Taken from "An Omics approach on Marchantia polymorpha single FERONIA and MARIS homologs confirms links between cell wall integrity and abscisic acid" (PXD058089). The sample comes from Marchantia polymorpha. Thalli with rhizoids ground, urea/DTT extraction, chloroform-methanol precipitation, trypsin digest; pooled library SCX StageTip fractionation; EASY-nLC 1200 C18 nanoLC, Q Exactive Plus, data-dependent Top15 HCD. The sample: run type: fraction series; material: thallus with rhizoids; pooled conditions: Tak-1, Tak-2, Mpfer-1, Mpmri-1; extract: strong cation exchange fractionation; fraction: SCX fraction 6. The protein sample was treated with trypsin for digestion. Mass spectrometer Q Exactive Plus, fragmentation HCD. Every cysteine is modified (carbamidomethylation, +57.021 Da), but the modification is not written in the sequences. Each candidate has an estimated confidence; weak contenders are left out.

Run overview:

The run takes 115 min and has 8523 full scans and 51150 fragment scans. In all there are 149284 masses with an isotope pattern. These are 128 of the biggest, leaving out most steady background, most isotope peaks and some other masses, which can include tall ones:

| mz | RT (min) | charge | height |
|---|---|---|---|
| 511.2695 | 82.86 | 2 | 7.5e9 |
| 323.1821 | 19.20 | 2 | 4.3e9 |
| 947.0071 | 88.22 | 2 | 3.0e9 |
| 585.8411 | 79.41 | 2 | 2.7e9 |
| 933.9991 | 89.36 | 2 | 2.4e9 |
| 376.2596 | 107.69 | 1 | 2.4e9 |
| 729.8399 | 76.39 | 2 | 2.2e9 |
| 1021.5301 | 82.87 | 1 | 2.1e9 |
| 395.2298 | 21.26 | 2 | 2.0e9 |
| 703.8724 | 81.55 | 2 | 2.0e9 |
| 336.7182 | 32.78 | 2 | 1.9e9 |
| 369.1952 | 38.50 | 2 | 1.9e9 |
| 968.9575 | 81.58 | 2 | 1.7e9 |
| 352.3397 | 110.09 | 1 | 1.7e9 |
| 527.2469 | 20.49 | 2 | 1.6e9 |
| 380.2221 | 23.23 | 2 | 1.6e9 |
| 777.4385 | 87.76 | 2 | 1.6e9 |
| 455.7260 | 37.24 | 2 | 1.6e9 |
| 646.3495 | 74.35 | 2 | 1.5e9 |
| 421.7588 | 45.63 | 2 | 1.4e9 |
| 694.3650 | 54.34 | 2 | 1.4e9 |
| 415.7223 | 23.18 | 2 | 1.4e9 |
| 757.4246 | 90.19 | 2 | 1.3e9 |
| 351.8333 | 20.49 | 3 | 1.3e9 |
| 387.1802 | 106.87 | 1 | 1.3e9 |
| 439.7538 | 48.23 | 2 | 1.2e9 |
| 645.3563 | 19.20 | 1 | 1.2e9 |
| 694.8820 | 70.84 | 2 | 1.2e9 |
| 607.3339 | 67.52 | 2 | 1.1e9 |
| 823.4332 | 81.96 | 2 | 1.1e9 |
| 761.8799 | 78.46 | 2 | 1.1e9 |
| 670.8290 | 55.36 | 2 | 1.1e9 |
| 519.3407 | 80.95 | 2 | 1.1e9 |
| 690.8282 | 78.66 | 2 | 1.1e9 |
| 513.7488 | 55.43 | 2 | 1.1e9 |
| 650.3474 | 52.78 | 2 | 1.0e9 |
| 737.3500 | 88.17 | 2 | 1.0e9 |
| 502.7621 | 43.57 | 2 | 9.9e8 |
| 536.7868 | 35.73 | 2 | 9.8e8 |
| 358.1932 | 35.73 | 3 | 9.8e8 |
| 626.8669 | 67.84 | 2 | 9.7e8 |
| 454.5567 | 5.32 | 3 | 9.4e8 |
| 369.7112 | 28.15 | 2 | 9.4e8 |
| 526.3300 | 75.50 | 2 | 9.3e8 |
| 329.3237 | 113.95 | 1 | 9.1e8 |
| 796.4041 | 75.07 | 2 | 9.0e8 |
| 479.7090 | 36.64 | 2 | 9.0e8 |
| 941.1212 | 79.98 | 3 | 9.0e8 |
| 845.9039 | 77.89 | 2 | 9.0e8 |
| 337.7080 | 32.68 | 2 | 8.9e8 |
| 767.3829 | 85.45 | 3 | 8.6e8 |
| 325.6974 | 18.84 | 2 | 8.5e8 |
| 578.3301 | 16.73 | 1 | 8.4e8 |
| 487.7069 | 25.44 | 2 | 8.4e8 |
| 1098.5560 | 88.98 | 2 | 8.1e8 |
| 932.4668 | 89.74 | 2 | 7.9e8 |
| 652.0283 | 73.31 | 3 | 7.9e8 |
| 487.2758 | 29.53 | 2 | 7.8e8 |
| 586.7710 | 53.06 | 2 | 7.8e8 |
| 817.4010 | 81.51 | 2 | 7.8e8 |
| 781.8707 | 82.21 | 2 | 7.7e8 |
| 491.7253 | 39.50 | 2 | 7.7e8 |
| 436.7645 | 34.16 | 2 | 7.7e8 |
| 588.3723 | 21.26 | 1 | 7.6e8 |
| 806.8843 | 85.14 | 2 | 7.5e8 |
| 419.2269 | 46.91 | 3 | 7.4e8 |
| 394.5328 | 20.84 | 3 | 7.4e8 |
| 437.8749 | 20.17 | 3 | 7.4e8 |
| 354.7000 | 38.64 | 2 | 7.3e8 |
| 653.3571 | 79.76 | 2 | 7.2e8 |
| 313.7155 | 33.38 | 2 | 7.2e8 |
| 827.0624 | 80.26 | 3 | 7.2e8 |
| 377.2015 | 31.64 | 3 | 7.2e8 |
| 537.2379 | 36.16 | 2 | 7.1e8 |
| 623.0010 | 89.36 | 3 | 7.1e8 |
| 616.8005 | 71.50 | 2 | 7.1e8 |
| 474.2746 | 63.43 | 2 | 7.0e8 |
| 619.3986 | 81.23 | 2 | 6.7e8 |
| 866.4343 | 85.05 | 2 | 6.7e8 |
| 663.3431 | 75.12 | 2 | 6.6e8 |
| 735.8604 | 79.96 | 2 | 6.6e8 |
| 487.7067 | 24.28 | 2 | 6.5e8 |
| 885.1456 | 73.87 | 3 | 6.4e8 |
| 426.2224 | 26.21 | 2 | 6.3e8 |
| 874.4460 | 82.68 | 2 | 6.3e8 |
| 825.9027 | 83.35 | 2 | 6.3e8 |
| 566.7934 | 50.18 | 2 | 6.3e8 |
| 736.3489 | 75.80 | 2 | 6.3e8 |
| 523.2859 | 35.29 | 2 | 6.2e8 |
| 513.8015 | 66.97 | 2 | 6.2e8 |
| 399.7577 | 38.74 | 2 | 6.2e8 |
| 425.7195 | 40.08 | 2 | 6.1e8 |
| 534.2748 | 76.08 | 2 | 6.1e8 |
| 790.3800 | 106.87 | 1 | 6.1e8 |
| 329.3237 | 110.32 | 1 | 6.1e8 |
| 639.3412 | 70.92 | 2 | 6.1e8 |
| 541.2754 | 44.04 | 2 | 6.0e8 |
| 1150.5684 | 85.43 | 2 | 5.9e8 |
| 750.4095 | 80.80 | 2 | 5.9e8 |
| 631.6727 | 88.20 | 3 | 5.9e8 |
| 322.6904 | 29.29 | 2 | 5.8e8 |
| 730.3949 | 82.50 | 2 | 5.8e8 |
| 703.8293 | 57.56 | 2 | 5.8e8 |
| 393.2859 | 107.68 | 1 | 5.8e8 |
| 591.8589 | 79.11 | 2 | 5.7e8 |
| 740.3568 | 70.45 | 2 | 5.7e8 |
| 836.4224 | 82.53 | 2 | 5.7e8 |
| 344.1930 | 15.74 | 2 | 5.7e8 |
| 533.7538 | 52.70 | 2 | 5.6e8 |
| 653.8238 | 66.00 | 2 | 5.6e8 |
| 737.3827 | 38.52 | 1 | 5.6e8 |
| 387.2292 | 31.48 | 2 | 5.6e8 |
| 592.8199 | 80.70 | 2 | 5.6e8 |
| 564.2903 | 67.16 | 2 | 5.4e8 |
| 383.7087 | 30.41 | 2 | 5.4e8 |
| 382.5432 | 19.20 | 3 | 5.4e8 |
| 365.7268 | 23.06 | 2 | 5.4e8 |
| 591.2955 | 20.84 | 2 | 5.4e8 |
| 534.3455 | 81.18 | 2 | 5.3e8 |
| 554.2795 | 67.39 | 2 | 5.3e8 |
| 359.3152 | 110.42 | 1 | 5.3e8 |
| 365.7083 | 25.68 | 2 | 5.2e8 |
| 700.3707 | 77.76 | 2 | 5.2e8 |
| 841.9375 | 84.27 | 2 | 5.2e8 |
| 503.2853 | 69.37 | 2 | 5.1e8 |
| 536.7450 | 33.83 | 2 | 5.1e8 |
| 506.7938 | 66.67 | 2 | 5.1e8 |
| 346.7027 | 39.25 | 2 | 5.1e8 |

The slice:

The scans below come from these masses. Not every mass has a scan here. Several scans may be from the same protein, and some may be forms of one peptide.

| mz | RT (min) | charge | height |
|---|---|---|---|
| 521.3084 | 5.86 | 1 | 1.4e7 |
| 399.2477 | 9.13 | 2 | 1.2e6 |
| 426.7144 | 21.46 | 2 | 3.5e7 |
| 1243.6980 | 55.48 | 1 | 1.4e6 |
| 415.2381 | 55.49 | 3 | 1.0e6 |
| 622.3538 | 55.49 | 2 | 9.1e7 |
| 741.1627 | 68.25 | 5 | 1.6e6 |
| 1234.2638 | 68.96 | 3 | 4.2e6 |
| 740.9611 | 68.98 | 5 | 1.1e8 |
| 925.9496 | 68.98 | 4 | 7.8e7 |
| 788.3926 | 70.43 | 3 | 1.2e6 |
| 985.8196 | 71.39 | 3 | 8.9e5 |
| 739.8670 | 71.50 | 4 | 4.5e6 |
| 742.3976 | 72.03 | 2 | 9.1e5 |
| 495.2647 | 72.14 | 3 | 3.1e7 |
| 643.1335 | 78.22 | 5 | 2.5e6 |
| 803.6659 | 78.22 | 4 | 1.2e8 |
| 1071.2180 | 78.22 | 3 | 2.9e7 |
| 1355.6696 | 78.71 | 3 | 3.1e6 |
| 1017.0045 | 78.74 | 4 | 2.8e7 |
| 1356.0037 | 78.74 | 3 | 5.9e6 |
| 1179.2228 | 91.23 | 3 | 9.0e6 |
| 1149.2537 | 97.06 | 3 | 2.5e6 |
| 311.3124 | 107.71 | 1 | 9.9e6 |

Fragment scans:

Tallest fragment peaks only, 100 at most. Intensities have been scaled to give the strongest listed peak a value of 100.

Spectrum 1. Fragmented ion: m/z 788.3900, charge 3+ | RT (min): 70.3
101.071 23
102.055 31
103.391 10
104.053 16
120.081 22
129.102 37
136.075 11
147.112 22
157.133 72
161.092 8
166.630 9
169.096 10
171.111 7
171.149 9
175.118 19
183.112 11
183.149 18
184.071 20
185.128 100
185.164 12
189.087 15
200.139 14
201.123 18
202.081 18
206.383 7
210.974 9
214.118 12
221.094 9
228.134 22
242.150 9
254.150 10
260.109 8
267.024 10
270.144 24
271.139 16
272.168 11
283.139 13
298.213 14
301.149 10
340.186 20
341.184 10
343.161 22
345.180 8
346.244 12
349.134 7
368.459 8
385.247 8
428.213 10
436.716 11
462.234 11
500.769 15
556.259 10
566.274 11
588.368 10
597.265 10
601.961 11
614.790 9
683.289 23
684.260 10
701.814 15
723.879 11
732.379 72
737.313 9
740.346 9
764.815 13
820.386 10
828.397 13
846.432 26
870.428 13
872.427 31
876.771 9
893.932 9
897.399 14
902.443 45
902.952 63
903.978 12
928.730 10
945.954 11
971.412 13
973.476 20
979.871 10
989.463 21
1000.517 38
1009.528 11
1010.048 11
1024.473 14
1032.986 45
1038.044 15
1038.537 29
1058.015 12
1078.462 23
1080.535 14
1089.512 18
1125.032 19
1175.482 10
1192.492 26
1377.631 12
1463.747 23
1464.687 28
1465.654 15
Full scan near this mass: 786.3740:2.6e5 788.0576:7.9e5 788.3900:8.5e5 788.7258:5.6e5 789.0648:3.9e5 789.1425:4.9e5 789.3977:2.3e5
Candidate: IAISSSPIESEM[Oxidation]TPDEALEAKK with an M+1 precursor
Certainty: 90%
Other contenders: none
From: Uncharacterized protein (MARPO_0081s0068, A0A2R6WKH0)
Peak identities:
  102.055 Imm-E
  104.053 Imm-M
  129.102 y1-H2O
  147.112 y1
  157.133 a2
  185.128 b2
  298.213 b3
  340.186 int. PIE
  346.244 y3
  385.247 b4
  500.769 y9^2+
  556.259 int. PIESE
  588.368 y5
  893.932 y16-NH3^2+
  902.443 y16^2+
  902.952 y16^2+ iso1
  945.954 y17^2+
  989.463 y18^2+
  1000.517 y9
  1024.473 y19-NH3^2+
  1032.986 y19^2+
  1080.535 y20-H2O^2+
  1089.512 y20^2+
  1125.032 y21^2+
  1377.631 y12
  1464.687 y13

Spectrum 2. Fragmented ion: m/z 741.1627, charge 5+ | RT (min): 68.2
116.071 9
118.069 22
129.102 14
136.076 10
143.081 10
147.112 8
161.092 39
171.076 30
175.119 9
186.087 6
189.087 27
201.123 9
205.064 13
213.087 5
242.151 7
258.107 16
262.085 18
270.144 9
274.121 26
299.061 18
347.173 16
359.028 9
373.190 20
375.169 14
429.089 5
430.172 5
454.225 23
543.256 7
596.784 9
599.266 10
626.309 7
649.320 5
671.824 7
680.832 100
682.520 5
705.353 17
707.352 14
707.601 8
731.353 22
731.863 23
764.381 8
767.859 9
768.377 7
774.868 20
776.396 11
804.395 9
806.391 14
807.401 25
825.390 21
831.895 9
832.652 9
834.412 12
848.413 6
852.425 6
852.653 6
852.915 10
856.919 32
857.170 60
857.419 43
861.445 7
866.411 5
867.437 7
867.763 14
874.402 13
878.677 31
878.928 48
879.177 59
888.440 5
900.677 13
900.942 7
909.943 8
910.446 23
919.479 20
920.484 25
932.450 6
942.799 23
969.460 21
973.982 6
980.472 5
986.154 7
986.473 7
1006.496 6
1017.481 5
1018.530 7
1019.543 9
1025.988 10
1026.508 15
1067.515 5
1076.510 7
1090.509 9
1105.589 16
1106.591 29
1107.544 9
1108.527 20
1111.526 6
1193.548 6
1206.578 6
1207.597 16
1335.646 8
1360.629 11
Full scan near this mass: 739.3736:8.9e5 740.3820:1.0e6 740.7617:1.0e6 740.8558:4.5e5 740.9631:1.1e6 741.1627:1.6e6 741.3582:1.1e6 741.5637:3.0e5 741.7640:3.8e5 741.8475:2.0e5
Candidate: TSSPDEKEPEVIRPQEDITSTPAGEEIKDEASSK with an M+2 precursor
Certainty: 90%
Other contenders: none
From: a variant or close relative of Uncharacterized protein (MARPO_0081s0068, A0A2R6WKH0)
Peak identities:
  129.102 y1-H2O
  147.112 y1
  161.092 y3^2+
  171.076 b2-H2O
  189.087 b2
  258.107 b3-H2O
  270.144 int. TPA
  454.225 y13^3+
  596.784 y11^2+
  599.266 int. PDEKE
  671.824 y13-H2O^2+
  680.832 y13^2+
  731.353 y14^2+
  764.381 y7
  774.868 y15^2+
  825.390 y16^2+
  834.412 y23^3+
  867.437 y24^3+
  910.446 y25^3+
  942.799 y26^3+
  969.460 b17^2+
  1006.496 y9
  1017.481 b18-NH3^2+
  1025.988 b18^2+
  1067.515 b19-H2O^2+
  1076.510 b19^2+
  1111.526 b20-NH3^2+
  1360.629 y13

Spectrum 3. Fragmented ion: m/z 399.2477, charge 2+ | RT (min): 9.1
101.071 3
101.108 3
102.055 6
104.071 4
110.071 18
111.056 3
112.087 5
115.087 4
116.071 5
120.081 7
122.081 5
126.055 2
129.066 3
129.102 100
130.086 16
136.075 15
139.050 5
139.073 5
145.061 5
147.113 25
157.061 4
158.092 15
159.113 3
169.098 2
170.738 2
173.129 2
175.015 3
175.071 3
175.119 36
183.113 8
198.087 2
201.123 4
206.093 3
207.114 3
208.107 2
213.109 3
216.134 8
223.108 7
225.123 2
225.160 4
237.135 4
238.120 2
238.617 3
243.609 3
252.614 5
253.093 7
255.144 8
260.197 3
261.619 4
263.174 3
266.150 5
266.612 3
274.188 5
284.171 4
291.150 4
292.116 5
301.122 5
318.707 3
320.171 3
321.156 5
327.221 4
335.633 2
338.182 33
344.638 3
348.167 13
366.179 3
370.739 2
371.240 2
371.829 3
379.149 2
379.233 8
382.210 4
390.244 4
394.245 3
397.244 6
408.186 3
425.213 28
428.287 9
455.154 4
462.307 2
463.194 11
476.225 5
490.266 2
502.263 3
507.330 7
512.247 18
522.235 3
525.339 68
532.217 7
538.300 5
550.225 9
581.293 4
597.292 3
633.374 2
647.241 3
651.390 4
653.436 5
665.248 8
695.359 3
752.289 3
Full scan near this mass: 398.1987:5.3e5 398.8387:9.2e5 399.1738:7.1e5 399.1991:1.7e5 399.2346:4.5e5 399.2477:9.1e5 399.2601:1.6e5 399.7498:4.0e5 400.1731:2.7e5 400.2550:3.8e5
Candidate: GSKPPALK
Certainty: 99%
Other contenders: none
From: Uncharacterized protein (MARPO_0081s0068, A0A2R6WKH0)
Peak identities:
  101.108 Imm-K
  129.102 y1-H2O
  130.086 y1-NH3
  145.061 b2
  147.113 y1
  255.144 b3-H2O
  260.197 y2
  263.174 y5^2+
  266.150 int. PPA
  318.707 y6-NH3^2+
  327.221 y6^2+
  370.739 y7^2+
  379.233 int. PPAL
  390.244 precursor-H2O^2+
  394.245 int. KPPA
  428.287 y4
  525.339 y5
  538.300 b6
  633.374 b7-H2O
  651.390 b7
  653.436 y6

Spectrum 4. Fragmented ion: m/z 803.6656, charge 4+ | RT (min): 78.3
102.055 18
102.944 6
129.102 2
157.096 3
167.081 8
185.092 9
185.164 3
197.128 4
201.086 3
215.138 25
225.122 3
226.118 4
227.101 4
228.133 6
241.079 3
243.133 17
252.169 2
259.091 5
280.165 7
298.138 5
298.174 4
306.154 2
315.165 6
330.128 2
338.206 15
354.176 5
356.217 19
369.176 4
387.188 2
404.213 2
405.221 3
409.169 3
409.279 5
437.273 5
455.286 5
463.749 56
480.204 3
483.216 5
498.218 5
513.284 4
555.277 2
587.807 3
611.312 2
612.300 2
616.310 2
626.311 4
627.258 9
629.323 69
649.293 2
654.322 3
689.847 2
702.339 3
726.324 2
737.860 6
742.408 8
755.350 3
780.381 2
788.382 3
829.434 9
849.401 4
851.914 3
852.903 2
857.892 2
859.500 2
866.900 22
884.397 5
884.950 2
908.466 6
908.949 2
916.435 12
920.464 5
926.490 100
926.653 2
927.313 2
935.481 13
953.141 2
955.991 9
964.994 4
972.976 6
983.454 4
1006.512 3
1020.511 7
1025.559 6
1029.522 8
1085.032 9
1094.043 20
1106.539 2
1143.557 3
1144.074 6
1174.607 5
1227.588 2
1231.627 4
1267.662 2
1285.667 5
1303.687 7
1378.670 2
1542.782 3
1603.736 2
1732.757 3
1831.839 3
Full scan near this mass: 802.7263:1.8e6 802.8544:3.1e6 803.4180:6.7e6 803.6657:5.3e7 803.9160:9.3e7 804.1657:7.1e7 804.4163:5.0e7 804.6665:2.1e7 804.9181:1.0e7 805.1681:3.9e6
Candidate: EILVPAHVEDTVKEPEAAEEVPSIPQQEK
Certainty: 90%
Other contenders: none
From: a variant or close relative of Uncharacterized protein (MARPO_0081s0068, A0A2R6WKH0)
Peak identities:
  102.055 a1
  129.102 y1-H2O
  157.096 int. PS-CO
  167.081 int. PS-H2O
  185.092 int. PS
  197.128 int. VP
  201.086 int. EA
  215.138 a2
  225.122 b2-H2O
  226.118 int. PQ
  227.101 int. EP
  241.079 int. EE-H2O
  243.133 b2
  259.091 int. EE
  280.165 int. PSI-H2O
  298.138 int. PEA
  298.174 int. PSI
  306.154 int. PAH
  315.165 y5^2+
  330.128 int. AEE
  338.206 b3-H2O
  354.176 int. PQQ
  356.217 b3
  369.176 int. PEAA
  387.188 y3-NH3
  404.213 y3
  405.221 int. VPAH
  437.273 b4-H2O
  455.286 b4
  463.749 y8^2+
  483.216 int. PQQE
  498.218 int. PEAAE
  513.284 y9^2+
  611.312 y5-H2O
  612.300 y5-NH3
  627.258 int. PEAAEE
  629.323 y5
  649.293 int. PAHVED
  742.408 y6
  829.434 y7
  859.500 b8
  884.950 b16-H2O^2+
  920.464 b17-H2O^2+
  926.490 y8
  955.991 b18-H2O^2+
  964.994 b18^2+
  1020.511 b19-H2O^2+
  1025.559 y9
  1029.522 b19^2+
  1085.032 b20-H2O^2+
  1094.043 b20^2+
  1285.667 b12-H2O
  1303.687 b12

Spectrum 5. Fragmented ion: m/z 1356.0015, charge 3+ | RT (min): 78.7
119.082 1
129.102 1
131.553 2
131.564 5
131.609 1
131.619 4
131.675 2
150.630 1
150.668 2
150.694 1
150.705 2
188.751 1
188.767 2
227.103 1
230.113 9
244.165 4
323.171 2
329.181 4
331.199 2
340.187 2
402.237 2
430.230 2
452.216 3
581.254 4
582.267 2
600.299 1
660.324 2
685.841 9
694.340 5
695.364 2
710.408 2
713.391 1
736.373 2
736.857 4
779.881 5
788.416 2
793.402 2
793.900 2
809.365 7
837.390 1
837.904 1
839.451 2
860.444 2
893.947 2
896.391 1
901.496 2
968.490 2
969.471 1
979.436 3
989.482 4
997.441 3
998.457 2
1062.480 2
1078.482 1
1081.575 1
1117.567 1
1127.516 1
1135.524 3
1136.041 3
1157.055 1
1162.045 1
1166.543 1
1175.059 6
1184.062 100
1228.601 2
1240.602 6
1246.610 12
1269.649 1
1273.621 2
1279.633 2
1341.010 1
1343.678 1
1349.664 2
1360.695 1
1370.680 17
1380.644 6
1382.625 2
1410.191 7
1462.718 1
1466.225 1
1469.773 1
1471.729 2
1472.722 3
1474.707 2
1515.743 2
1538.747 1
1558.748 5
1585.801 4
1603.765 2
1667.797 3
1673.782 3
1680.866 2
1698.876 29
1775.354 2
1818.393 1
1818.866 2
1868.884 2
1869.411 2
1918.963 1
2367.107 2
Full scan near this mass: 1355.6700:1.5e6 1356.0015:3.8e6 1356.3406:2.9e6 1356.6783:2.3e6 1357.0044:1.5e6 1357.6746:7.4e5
Candidate: TQVTSTLEEKEPEIIPPQEEIDSTPGGEEIKEEASPK with an M+1 precursor
Certainty: 99%
Other contenders: none
From: a variant or close relative of Uncharacterized protein (MARPO_0081s0068, A0A2R6WKH0)
Peak identities:
  129.102 y1-H2O
  227.103 int. EP
  230.113 b2
  244.165 y2
  323.171 int. PPQ
  329.181 b3
  331.199 y3
  340.187 int. PEI
  402.237 y4
  430.230 b4
  452.216 int. PPQE
  581.254 int. PPQEE
  600.299 b6-H2O
  660.324 y6
  685.841 y13^2+
  694.340 int. PPQEEI
  713.391 b7-H2O
  736.373 y14^2+
  736.857 b13^2+
  779.881 y15^2+
  788.416 y7
  793.402 b14^2+
  793.900 b14^2+ iso1
  837.390 y16^2+
  860.444 b8
  893.947 y17^2+
  901.496 y8
  989.482 b9
  1078.482 y20-NH3^2+
  1117.567 b10
  1135.524 y21^2+
  1175.059 y22-H2O^2+
  1184.062 y22^2+
  1228.601 b11-H2O
  1240.602 y23^2+
  1246.610 b11
  1273.621 y12
  1343.678 b12
  1349.664 precursor-H2O^3+
  1370.680 y13
  1410.191 y26^2+
  1466.225 y27-NH3^2+
  1471.729 y14
  1472.722 b13
  1474.707 y27^2+
  1538.747 y28^2+
  1558.748 y15
  1585.801 b14
  1667.797 y30^2+
  1673.782 y16
  1680.866 b15-H2O
  1698.876 b15
  1818.393 y33^2+
  1868.884 y34^2+
  2367.107 y22

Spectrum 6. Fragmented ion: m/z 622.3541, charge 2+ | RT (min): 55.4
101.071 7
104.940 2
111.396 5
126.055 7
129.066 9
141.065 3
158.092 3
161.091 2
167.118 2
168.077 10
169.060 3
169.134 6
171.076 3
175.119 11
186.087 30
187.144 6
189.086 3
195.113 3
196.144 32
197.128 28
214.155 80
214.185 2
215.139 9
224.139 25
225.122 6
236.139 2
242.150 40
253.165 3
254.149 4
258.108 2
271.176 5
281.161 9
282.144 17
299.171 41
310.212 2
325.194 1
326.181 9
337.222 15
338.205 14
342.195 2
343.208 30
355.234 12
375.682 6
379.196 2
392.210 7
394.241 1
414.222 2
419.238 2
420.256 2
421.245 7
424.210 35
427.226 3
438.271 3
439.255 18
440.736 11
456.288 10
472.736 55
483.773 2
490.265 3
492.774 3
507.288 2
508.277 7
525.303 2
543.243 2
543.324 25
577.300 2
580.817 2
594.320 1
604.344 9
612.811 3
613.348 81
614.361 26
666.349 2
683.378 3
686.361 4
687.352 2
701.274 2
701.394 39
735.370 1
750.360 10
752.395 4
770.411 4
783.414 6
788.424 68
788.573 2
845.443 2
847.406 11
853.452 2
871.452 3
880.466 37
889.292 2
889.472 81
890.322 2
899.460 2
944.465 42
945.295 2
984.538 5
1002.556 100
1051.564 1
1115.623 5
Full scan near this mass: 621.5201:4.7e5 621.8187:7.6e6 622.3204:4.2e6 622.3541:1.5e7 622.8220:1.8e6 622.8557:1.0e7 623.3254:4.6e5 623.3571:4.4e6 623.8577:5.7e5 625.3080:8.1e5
Candidate: QILTSSASLPAR
Certainty: 99%
Other contenders: none
From: Uncharacterized protein (MARPO_0081s0068, A0A2R6WKH0)
Peak identities:
  101.071 a1
  158.092 y1-NH3
  161.091 int. TS-CO
  171.076 int. TS-H2O
  175.119 y1
  187.144 int. LT-CO
  189.086 int. TS
  197.128 int. LT-H2O
  214.155 a2
  215.139 int. LT
  224.139 b2-H2O
  225.122 b2-NH3
  242.150 b2
  299.171 y6-NH3^2+
  326.181 y3-NH3
  337.222 b3-H2O
  338.205 b3-NH3
  342.195 y7-H2O^2+
  343.208 y3
  355.234 b3
  438.271 b4-H2O
  439.255 b4-NH3
  492.774 y10-H2O^2+
  525.303 b5-H2O
  613.348 precursor-H2O^2+
  614.361 y6
  683.378 b7-H2O
  770.411 b8-H2O
  889.472 y9
  984.538 y10-H2O
  1002.556 y10
Further peaks fit a co-eluting peptide: QGIPPPSM[Oxidation]PFR, charge 2, m/z 621.82; its peaks: b2 186.087, y3 419.238, y6 750.360, y7 847.406, y8 944.465

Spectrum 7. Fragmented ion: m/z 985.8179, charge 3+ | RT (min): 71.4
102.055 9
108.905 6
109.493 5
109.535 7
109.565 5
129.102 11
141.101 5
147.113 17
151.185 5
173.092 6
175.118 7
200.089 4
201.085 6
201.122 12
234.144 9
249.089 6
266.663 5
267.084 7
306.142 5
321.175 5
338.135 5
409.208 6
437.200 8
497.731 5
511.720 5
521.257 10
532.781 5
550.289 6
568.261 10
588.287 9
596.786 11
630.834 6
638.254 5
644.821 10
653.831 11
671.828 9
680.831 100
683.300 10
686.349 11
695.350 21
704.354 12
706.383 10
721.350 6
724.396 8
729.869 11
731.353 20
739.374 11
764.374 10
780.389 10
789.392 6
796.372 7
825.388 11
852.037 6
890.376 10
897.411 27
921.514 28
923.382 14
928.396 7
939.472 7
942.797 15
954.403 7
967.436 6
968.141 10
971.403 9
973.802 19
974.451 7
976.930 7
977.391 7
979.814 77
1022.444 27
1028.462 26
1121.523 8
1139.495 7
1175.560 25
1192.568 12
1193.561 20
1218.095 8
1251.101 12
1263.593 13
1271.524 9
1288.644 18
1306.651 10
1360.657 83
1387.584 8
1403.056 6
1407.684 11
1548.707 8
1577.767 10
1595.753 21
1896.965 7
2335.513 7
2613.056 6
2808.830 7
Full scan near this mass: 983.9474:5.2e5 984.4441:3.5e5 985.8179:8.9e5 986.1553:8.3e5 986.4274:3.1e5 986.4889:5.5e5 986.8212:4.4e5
Candidate: EPEVIRPQEDITSTPAGEEIKDEASSK
Certainty: 99%
Other contenders: none
From: a variant or close relative of Uncharacterized protein (MARPO_0081s0068, A0A2R6WKH0)
Peak identities:
  102.055 a1
  129.102 y1-H2O
  147.113 y1
  173.092 int. EA-CO
  201.085 int. EA
  234.144 y2
  321.175 y3
  338.135 b3-H2O
  437.200 b4-H2O
  521.257 y5
  550.289 b5-H2O
  588.287 b10-H2O^2+
  596.786 y11^2+
  644.821 b11-H2O^2+
  653.831 b11^2+
  671.828 y13-H2O^2+
  680.831 y13^2+
  695.350 b12-H2O^2+
  704.354 b12^2+
  706.383 b6-H2O
  724.396 b6
  731.353 y14^2+
  739.374 b13-NH3^2+
  764.374 y7
  789.392 b14-H2O^2+
  825.388 y16^2+
  942.797 y26^3+
  979.814 precursor-H2O^3+
  1175.560 b10-H2O
  1192.568 y11
  1193.561 b10
  1218.095 b22^2+
  1251.101 y23^2+
  1263.593 y12
  1288.644 b11-H2O
  1306.651 b11
  1360.657 y13
  1407.684 b12
  1548.707 y15
  1577.767 b14-H2O
  1595.753 b14

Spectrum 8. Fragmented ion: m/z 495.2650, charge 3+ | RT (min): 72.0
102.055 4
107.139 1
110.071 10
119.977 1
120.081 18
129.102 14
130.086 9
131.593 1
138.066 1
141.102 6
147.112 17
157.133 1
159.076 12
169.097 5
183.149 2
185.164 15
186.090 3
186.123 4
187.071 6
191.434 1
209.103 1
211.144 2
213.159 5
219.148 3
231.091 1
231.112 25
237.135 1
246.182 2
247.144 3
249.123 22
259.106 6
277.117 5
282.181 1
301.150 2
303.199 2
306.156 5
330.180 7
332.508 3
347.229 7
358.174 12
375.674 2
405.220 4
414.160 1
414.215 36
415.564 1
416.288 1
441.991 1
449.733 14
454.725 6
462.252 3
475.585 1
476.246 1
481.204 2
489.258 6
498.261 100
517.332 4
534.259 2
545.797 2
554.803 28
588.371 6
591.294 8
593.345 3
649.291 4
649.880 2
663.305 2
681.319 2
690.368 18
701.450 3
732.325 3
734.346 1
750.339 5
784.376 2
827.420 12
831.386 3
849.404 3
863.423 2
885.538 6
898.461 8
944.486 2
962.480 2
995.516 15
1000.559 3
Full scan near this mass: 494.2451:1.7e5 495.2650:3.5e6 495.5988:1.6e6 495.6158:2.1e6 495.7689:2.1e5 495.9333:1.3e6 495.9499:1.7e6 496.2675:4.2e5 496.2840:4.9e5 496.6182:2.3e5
Candidate: EFVLPAHVEDTVK
Certainty: 99%
Other contenders: none
From: a variant or close relative of Uncharacterized protein (MARPO_0081s0068, A0A2R6WKH0)
Peak identities:
  102.055 a1
  110.071 Imm-H
  120.081 Imm-F
  129.102 y1-H2O
  130.086 y1-NH3
  141.102 int. PA-CO
  147.112 y1
  169.097 int. PA
  183.149 int. LP-CO
  185.164 int. VL-CO
  209.103 int. AH
  211.144 int. LP
  213.159 int. VL
  219.148 int. FV-CO
  237.135 int. HV
  246.182 y2
  247.144 int. FV
  249.123 a2
  259.106 b2-H2O
  277.117 b2
  282.181 int. LPA
  306.156 int. PAH
  347.229 y3
  358.174 b3-H2O
  414.215 y7^2+
  449.733 y8^2+
  462.252 y4
  481.204 int. HVED
  489.258 precursor-H2O^3+
  498.261 y9^2+
  545.797 y10-H2O^2+
  554.803 y10^2+
  591.294 y5
  649.291 int. PAHVED
  690.368 y6
  827.420 y7
  898.461 y8
  995.516 y9
Further peaks fit a co-eluting peptide: DALGKDPSLATLGVK, charge 3, m/z 495.62; its peaks: b2 187.071, y3 303.199, y4 416.288, y5 517.332, y6 588.371, y7 701.450, y9 885.538, y10 1000.559

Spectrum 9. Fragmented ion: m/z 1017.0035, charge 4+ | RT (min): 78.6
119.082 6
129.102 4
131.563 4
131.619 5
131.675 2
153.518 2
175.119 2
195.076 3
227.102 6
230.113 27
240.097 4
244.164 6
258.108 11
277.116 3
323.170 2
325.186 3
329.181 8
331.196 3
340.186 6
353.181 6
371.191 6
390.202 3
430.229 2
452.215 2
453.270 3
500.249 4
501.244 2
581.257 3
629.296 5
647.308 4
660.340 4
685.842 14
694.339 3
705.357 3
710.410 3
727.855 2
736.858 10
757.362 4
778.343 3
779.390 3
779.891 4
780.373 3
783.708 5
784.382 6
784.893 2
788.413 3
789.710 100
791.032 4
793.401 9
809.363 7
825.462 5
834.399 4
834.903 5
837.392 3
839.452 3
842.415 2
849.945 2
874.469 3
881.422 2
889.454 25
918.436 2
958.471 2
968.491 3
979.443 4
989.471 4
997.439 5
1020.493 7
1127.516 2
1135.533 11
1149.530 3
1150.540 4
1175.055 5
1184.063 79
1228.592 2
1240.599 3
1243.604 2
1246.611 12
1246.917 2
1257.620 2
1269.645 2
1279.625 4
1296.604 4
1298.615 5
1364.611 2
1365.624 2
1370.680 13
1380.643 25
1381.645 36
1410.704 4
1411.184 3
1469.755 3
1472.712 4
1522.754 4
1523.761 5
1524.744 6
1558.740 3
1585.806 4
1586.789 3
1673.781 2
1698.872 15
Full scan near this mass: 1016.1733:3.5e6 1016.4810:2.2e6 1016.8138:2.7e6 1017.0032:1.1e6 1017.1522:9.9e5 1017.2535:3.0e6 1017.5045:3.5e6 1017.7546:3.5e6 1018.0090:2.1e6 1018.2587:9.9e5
Candidate: TQVTSTLEEKEPEIIPPQEEIDSTPGGEEIKEEASPK
Certainty: 90%
Other contenders: none
From: a variant or close relative of Uncharacterized protein (MARPO_0081s0068, A0A2R6WKH0)
Peak identities:
  129.102 y1-H2O
  227.102 int. EP
  230.113 b2
  240.097 int. QE-H2O
  244.164 y2
  258.108 int. QE
  323.170 int. PPQ
  329.181 b3
  331.196 y3
  340.186 int. PEI
  430.229 b4
  452.215 int. PPQE
  453.270 int. PEII
  581.257 int. PPQEE
  685.842 y13^2+
  694.339 int. PPQEEI
  727.855 b13-H2O^2+
  736.858 b13^2+
  757.362 y21^3+
  779.891 y15^2+
  784.893 b14-NH3^2+
  788.413 y7
  789.710 y22^3+
  793.401 b14^2+
  837.392 y16^2+
  842.415 b8-H2O
  849.945 b15^2+
  889.454 b16-H2O^2+
  958.471 y18^2+
  989.471 b9
  1135.533 y21^2+
  1175.055 y22-H2O^2+
  1184.063 y22^2+
  1228.592 b11-H2O
  1240.599 y23^2+
  1246.611 b11
  1370.680 y13
  1472.712 b13
  1558.740 y15
  1585.806 b14
  1673.781 y16
  1698.872 b15

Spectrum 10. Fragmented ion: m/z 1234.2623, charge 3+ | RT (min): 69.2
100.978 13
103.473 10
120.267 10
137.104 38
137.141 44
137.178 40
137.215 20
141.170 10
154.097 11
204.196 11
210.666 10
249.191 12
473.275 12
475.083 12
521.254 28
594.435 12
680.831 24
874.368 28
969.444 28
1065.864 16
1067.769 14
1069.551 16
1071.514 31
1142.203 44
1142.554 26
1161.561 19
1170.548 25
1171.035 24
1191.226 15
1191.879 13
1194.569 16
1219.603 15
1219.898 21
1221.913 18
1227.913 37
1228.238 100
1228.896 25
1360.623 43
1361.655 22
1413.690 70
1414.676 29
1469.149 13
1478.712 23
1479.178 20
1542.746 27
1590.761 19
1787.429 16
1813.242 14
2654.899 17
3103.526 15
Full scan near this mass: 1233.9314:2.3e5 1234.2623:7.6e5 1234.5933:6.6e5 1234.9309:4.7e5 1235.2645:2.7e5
Candidate: TSSPDEKEPEVIRPQEDITSTPAGEEIKDEASSK with an M+1 precursor
Certainty: 60%
Other contenders: none
From: a variant or close relative of Uncharacterized protein (MARPO_0081s0068, A0A2R6WKH0), if the peptide is right
Peak identities:
  521.254 y5
  680.831 y13^2+
  874.368 b8
  969.444 b17^2+
  1161.561 b21-H2O^2+
  1170.548 b21^2+
  1194.569 y22^2+
  1227.913 precursor-H2O^3+
  1228.238 precursor-NH3^3+
  1360.623 y13
  1413.690 y26^2+

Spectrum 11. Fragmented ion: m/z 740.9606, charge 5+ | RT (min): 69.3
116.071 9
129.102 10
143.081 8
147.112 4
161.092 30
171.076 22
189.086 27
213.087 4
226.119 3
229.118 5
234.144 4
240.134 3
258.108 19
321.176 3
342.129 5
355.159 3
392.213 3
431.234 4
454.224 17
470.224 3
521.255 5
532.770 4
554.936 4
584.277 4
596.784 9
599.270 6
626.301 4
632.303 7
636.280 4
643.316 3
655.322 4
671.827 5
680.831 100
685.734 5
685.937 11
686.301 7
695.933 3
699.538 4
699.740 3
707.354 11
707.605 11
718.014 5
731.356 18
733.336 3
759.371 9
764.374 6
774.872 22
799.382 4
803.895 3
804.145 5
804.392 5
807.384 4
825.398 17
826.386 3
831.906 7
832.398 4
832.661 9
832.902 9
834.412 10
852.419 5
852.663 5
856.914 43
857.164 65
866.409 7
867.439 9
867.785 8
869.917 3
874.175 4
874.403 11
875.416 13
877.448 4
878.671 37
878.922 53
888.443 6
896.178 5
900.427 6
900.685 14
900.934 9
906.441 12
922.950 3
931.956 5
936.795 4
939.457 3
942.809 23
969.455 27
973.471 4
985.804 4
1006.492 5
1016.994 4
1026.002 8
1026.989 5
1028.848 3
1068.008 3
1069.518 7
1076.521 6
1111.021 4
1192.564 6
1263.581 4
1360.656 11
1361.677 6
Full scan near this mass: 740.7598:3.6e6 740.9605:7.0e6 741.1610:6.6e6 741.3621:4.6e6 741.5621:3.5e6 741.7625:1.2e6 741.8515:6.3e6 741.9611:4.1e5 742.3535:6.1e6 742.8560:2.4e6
Candidate: TSSPDEKEPEVIRPQEDITSTPAGEEIKDEASSK with an M+1 precursor
Certainty: 99%
Other contenders: none
From: a variant or close relative of Uncharacterized protein (MARPO_0081s0068, A0A2R6WKH0)
Peak identities:
  129.102 y1-H2O
  147.112 y1
  161.092 y3^2+
  171.076 b2-H2O
  189.086 b2
  213.087 int. PD
  226.119 int. PQ
  229.118 int. EV
  234.144 y2
  258.108 b3-H2O
  321.176 y3
  342.129 int. PDE
  355.159 b4-H2O
  392.213 y4
  454.224 y13^3+
  470.224 int. PDEK
  521.255 y5
  596.784 y11^2+
  599.270 int. PDEKE
  632.303 y12^2+
  636.280 y6
  671.827 y13-H2O^2+
  680.831 y13^2+
  685.734 y31^5+
  685.937 y31^5+ iso1
  718.014 b19^3+
  731.356 y14^2+
  764.374 y7
  774.872 y15^2+
  825.398 y16^2+
  834.412 y23^3+
  867.439 y24^3+
  939.457 y18^2+
  942.809 y26^3+
  969.455 b17^2+
  1006.492 y9
  1016.994 b18-H2O^2+
  1026.002 b18^2+
  1068.008 y20^2+
  1076.521 b19^2+
  1111.021 b20-H2O^2+
  1192.564 y11
  1360.656 y13

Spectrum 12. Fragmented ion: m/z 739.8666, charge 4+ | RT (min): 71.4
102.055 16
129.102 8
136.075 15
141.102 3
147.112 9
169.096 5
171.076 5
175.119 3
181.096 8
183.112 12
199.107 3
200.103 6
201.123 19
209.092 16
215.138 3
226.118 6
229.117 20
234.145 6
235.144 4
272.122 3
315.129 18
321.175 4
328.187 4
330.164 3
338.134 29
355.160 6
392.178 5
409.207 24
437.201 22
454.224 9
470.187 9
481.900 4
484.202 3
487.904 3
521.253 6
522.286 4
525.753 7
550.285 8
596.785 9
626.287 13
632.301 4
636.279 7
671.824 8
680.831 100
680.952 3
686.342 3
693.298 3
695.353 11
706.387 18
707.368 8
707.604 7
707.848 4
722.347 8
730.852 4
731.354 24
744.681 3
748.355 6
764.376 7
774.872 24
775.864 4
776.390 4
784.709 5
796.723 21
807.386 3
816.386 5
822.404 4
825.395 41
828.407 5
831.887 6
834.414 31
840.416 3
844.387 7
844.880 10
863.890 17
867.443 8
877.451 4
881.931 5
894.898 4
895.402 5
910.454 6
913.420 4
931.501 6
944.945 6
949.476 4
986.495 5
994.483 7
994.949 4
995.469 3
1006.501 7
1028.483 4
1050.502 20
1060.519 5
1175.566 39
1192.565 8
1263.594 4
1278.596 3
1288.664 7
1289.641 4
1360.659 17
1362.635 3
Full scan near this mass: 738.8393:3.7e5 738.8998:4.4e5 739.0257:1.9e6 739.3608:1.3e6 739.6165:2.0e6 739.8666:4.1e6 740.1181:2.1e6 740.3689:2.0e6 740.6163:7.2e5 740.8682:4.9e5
Candidate: EPEVIRPQEDITSTPAGEEIKDEASSK with an M+1 precursor
Certainty: 99%
Other contenders: none
From: a variant or close relative of Uncharacterized protein (MARPO_0081s0068, A0A2R6WKH0)
Peak identities:
  102.055 a1
  129.102 y1-H2O
  141.102 int. PA-CO
  147.112 y1
  169.096 int. PA
  199.107 a2
  201.123 int. EV-CO
  209.092 b2-H2O
  215.138 int. IT
  226.118 int. PQ
  229.117 int. EV
  234.145 y2
  321.175 y3
  330.164 int. DIT
  338.134 b3-H2O
  355.160 int. PQE
  437.201 b4-H2O
  454.224 y13^3+
  470.187 int. PQED
  484.202 int. PAGEE
  487.904 y14^3+
  521.253 y5
  550.285 b5-H2O
  596.785 y11^2+
  632.301 y12^2+
  636.279 y6
  671.824 y13-H2O^2+
  680.831 y13^2+
  695.353 b12-H2O^2+
  706.387 b6-H2O
  707.368 b6-NH3
  722.347 y14-H2O^2+
  731.354 y14^2+
  744.681 y21^3+
  764.376 y7
  774.872 y15^2+
  796.723 y22^3+
  816.386 y16-H2O^2+
  825.395 y16^2+
  834.414 y23^3+
  867.443 y24^3+
  877.451 y8
  881.931 y17^2+
  910.454 y25^3+
  931.501 b8-H2O
  994.949 y19-H2O^2+
  995.469 y19-NH3^2+
  1006.501 y9
  1175.566 b10-H2O
  1192.565 y11
  1263.594 y12
  1288.664 b11-H2O
  1289.641 b11-NH3
  1360.659 y13

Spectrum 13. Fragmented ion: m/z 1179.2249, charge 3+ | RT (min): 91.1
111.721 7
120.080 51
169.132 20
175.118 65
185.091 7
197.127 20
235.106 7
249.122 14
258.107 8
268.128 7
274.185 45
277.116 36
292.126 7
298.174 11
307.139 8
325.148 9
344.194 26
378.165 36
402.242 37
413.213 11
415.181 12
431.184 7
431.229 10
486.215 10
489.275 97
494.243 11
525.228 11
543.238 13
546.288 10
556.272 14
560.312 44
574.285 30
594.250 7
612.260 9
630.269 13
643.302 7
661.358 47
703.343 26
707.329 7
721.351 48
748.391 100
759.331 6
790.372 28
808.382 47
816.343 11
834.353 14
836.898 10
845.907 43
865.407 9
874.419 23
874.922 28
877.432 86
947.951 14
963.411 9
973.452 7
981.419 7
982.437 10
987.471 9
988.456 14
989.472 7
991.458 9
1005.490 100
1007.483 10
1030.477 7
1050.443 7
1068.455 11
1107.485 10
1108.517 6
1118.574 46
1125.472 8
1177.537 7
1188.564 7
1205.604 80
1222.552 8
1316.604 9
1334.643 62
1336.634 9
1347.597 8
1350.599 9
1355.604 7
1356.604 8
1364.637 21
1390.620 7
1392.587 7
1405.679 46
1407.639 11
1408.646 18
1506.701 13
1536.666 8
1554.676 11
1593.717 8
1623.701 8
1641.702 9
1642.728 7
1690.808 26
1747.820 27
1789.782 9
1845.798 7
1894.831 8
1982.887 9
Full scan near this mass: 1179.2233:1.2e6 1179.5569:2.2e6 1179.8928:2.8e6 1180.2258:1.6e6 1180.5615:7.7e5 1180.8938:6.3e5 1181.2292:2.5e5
Candidate: FETPVFSPTTDQGFSFGPSTAESLQESTASQVR
Certainty: 99%
Other contenders: none
From: Uncharacterized protein (MARPO_0081s0068, A0A2R6WKH0)
Peak identities:
  120.080 Imm-F
  169.132 int. PV-CO
  175.118 y1
  185.091 int. SP
  197.127 int. PV
  235.106 int. FS
  249.122 a2
  258.107 int. QE
  274.185 y2
  277.116 b2
  292.126 int. GFS
  298.174 int. TPV
  344.194 int. PVF
  378.165 b3
  402.242 y3
  415.181 int. PTTD
  486.215 int. PSTAE
  489.275 y4
  494.243 y9-H2O^2+
  543.238 int. PTTDQ
  546.288 a5
  556.272 b5-H2O
  560.312 y5
  574.285 b5
  661.358 y6
  703.343 y13^2+
  721.351 b6
  748.391 y7
  790.372 b7-H2O
  808.382 b7
  836.898 y16-H2O^2+
  845.907 y16^2+
  865.407 y17-H2O^2+
  874.419 y17^2+
  874.922 y17^2+ iso1
  877.432 y8
  947.951 y18^2+
  987.471 y9-H2O
  988.456 y9-NH3
  991.458 y19^2+
  1005.490 y9
  1118.574 y10
  1188.564 y11-NH3
  1205.604 y11
  1222.552 b11
  1334.643 y12
  1350.599 b12
  1364.637 y26^2+
  1390.620 b13-NH3
  1405.679 y13
  1407.639 b13
  1623.701 b15-H2O
  1690.808 y16
  1747.820 y17
  1845.798 b17

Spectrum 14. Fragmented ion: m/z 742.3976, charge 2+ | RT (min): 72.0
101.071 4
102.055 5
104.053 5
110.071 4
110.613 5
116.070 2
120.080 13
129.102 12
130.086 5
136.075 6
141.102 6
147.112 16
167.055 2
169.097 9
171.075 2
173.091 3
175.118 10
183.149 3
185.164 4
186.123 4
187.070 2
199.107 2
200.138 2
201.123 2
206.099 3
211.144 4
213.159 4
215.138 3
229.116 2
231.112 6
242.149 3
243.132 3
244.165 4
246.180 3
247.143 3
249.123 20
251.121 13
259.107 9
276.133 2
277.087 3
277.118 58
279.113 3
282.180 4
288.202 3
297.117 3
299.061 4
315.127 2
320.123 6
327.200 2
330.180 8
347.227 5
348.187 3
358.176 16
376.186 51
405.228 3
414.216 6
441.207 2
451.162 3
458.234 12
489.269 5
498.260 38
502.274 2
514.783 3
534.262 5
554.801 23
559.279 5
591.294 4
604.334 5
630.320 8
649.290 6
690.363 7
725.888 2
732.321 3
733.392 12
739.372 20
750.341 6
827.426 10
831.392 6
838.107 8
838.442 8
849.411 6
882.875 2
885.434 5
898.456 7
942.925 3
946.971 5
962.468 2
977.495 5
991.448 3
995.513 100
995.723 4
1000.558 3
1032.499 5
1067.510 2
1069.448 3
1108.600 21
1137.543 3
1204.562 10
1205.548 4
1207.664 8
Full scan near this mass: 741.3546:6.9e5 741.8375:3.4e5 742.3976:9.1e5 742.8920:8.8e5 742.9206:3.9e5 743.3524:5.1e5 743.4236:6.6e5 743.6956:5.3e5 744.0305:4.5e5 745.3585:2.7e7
The same neutral mass as scan 8, at another charge and at about the same time. The peaks in common include scan 8's y5, y6, y7, y7^2+, y8, y9, y9^2+ and y10^2+.
Candidate: EFVLPAHVEDTVK
Certainty: 90%
Other contenders: none
From: a variant or close relative of Uncharacterized protein (MARPO_0081s0068, A0A2R6WKH0)
Peak identities:
  102.055 a1
  110.071 Imm-H
  120.080 Imm-F
  129.102 y1-H2O
  130.086 y1-NH3
  141.102 int. PA-CO
  147.112 y1
  169.097 int. PA
  183.149 int. LP-CO
  185.164 int. VL-CO
  201.123 int. TV
  211.144 int. LP
  213.159 int. VL
  229.116 int. VE
  246.180 y2
  247.143 int. FV
  249.123 a2
  259.107 b2-H2O
  277.118 b2
  282.180 int. LPA
  347.227 y3
  348.187 a3
  358.176 b3-H2O
  376.186 b3
  414.216 y7^2+
  489.269 b4
  498.260 y9^2+
  534.262 int. PAHVE
  554.801 y10^2+
  591.294 y5
  604.334 y11^2+
  649.290 int. PAHVED
  690.363 y6
  733.392 precursor-H2O^2+
  827.426 y7
  898.456 y8
  977.495 y9-H2O
  995.513 y9
  1108.600 y10
  1137.543 b10
  1207.664 y11

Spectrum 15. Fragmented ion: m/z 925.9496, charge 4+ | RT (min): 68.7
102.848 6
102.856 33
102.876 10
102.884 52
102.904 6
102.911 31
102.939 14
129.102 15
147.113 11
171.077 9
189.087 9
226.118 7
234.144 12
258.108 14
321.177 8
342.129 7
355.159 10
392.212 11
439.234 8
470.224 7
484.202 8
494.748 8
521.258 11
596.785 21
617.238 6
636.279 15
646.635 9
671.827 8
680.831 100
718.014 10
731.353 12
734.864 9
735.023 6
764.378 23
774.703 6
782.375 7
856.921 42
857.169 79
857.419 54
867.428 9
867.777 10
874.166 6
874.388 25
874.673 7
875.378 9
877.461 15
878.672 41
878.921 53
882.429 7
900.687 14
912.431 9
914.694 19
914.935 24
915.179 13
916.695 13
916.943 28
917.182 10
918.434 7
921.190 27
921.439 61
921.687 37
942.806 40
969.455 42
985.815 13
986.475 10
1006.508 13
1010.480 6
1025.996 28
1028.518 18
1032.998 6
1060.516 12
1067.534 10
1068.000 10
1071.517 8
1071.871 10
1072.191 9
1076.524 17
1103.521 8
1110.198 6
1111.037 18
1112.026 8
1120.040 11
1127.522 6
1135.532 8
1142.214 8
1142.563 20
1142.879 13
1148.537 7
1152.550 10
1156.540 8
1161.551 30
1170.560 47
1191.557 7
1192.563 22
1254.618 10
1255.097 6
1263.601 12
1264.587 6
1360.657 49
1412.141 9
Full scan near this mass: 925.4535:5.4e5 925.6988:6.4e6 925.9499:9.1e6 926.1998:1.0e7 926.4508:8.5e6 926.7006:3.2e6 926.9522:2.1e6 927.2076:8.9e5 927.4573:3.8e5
Candidate: TSSPDEKEPEVIRPQEDITSTPAGEEIKDEASSK with an M+1 precursor
Certainty: 99%
Other contenders: none
From: a variant or close relative of Uncharacterized protein (MARPO_0081s0068, A0A2R6WKH0)
Peak identities:
  129.102 y1-H2O
  147.113 y1
  171.077 b2-H2O
  189.087 b2
  226.118 int. PQ
  234.144 y2
  258.108 b3-H2O
  321.177 y3
  342.129 int. PDE
  355.159 b4-H2O
  392.212 y4
  439.234 y8^2+
  470.224 int. PDEK
  484.202 int. PAGEE
  494.748 y9-H2O^2+
  521.258 y5
  596.785 y11^2+
  617.238 b6
  636.279 y6
  646.635 b17^3+
  671.827 y13-H2O^2+
  680.831 y13^2+
  718.014 b19^3+
  731.353 y14^2+
  734.864 b13^2+
  764.378 y7
  856.921 y31^4+
  857.169 y31^4+ iso1
  857.419 y31^4+ iso2
  867.428 y24^3+
  874.388 b8
  877.461 y8
  878.672 y32^4+
  878.921 y32^4+ iso1
  921.190 precursor-H2O^4+
  921.439 precursor-NH3^4+
  921.687 precursor-NH3^4+ iso1
  942.806 y26^3+
  969.455 b17^2+
  985.815 y27^3+
  1006.508 y9
  1025.996 b18^2+
  1028.518 y28^3+
  1060.516 b29^3+
  1067.534 b19-H2O^2+
  1068.000 y20^2+
  1071.517 y29^3+
  1076.524 b19^2+
  1103.521 b30^3+
  1111.037 b20-H2O^2+
  1120.040 b20^2+
  1135.532 y10
  1142.214 y31^3+
  1161.551 b21-H2O^2+
  1170.560 b21^2+
  1192.563 y11
  1254.618 b23^2+
  1263.601 y12
  1360.657 y13
  1412.141 b26^2+

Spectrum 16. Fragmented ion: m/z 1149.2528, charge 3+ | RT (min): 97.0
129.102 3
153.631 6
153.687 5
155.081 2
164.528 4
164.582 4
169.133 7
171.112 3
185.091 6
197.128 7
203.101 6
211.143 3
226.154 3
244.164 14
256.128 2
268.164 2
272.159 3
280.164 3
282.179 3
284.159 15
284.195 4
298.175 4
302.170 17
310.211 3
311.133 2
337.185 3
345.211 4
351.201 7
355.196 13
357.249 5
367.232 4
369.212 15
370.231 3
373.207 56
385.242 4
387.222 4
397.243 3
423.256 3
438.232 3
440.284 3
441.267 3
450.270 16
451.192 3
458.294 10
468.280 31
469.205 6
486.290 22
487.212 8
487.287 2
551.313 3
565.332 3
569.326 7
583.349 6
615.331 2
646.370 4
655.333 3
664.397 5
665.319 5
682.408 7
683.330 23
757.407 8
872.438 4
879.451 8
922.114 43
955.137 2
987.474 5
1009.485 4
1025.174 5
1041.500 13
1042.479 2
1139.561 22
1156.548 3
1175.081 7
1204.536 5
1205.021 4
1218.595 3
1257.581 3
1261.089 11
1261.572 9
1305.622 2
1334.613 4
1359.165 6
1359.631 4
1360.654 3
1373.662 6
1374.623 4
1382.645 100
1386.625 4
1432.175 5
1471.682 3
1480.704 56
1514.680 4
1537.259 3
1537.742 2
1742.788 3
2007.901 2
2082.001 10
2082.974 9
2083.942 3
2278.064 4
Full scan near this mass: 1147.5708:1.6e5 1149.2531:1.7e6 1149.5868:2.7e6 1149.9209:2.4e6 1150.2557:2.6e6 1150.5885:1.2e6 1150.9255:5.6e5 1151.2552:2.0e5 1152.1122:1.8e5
Candidate: TTVALPVPGSSSAPVPLEEVQETFHDAAEELPK
Certainty: 99%
Other contenders: none
From: Uncharacterized protein (MARPO_0081s0068, A0A2R6WKH0)
Peak identities:
  129.102 y1-H2O
  155.081 int. PG
  169.133 int. PV-CO
  171.112 int. VA
  185.091 b2-H2O
  197.128 int. PV
  203.101 b2
  211.143 int. LP
  226.154 y2-H2O
  244.164 y2
  256.128 int. SAP
  268.164 int. APV
  272.159 int. TVA
  282.179 int. ALP
  284.159 b3-H2O
  284.195 int. VAL
  302.170 b3
  310.211 int. LPV
  345.211 a4
  351.201 int. PVPG
  355.196 b4-H2O
  357.249 y3
  373.207 b4
  385.242 int. TVAL
  438.232 int. PVPGS
  458.294 a5
  468.280 b5-H2O
  486.290 b5
  487.212 int. PGSSSA
  565.332 b6-H2O
  583.349 b6
  615.331 y5
  664.397 b7-H2O
  682.408 b7
  757.407 y7
  872.438 y8
  1009.485 y9
  1041.500 y18^2+
  1139.561 y20^2+
  1156.548 y10
  1175.081 y21^2+
  1218.595 y22^2+
  1305.622 y24^2+
  1373.662 y26-H2O^2+
  1537.259 y29^2+
  2082.001 y18

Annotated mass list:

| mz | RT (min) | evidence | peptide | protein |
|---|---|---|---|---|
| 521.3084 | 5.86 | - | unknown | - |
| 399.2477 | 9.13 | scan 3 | GSKPPALK | Uncharacterized protein (A0A2R6WKH0) |
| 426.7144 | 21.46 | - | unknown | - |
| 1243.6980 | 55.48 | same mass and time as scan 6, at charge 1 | QILTSSASLPAR | Uncharacterized protein (A0A2R6WKH0) |
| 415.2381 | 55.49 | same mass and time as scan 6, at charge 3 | QILTSSASLPAR | Uncharacterized protein (A0A2R6WKH0) |
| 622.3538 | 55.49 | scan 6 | QILTSSASLPAR | Uncharacterized protein (A0A2R6WKH0) |
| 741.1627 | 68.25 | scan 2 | TSSPDEKEPEVIRPQEDITSTPAGEEIKDEASSK with an M+2 precursor | a variant or close relative of Uncharacterized protein (A0A2R6WKH0) |
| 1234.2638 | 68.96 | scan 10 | TSSPDEKEPEVIRPQEDITSTPAGEEIKDEASSK with an M+1 precursor (uncertain) | a variant or close relative of Uncharacterized protein (A0A2R6WKH0), if the peptide is right |
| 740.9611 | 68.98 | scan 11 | TSSPDEKEPEVIRPQEDITSTPAGEEIKDEASSK with an M+1 precursor | a variant or close relative of Uncharacterized protein (A0A2R6WKH0) |
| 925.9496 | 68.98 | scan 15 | TSSPDEKEPEVIRPQEDITSTPAGEEIKDEASSK with an M+1 precursor | a variant or close relative of Uncharacterized protein (A0A2R6WKH0) |
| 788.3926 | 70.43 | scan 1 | IAISSSPIESEM[Oxidation]TPDEALEAKK with an M+1 precursor | Uncharacterized protein (A0A2R6WKH0) |
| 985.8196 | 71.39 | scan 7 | EPEVIRPQEDITSTPAGEEIKDEASSK | a variant or close relative of Uncharacterized protein (A0A2R6WKH0) |
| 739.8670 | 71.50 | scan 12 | EPEVIRPQEDITSTPAGEEIKDEASSK with an M+1 precursor | a variant or close relative of Uncharacterized protein (A0A2R6WKH0) |
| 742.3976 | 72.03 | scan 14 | EFVLPAHVEDTVK | a variant or close relative of Uncharacterized protein (A0A2R6WKH0) |
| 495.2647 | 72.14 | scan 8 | EFVLPAHVEDTVK | a variant or close relative of Uncharacterized protein (A0A2R6WKH0) |
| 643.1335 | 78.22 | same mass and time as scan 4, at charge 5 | EILVPAHVEDTVKEPEAAEEVPSIPQQEK | a variant or close relative of Uncharacterized protein (A0A2R6WKH0) |
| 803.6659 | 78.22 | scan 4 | EILVPAHVEDTVKEPEAAEEVPSIPQQEK | a variant or close relative of Uncharacterized protein (A0A2R6WKH0) |
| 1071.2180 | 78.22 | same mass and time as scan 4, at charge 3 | EILVPAHVEDTVKEPEAAEEVPSIPQQEK | a variant or close relative of Uncharacterized protein (A0A2R6WKH0) |
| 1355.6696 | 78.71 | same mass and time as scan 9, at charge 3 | TQVTSTLEEKEPEIIPPQEEIDSTPGGEEIKEEASPK | a variant or close relative of Uncharacterized protein (A0A2R6WKH0) |
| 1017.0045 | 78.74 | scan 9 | TQVTSTLEEKEPEIIPPQEEIDSTPGGEEIKEEASPK | a variant or close relative of Uncharacterized protein (A0A2R6WKH0) |
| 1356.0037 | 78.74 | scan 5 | TQVTSTLEEKEPEIIPPQEEIDSTPGGEEIKEEASPK with an M+1 precursor | a variant or close relative of Uncharacterized protein (A0A2R6WKH0) |
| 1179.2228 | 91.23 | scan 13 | FETPVFSPTTDQGFSFGPSTAESLQESTASQVR | Uncharacterized protein (A0A2R6WKH0) |
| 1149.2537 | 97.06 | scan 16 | TTVALPVPGSSSAPVPLEEVQETFHDAAEELPK | Uncharacterized protein (A0A2R6WKH0) |
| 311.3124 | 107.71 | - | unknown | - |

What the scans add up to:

- Scans 1, 2, 3, 4, 5, 6, 7, 8, 9, 11, 12, 13, 14, 15 and 16: 10 peptides of Uncharacterized protein (MARPO_0081s0068, A0A2R6WKH0) or of its close relatives. Scan 10 may belong here too.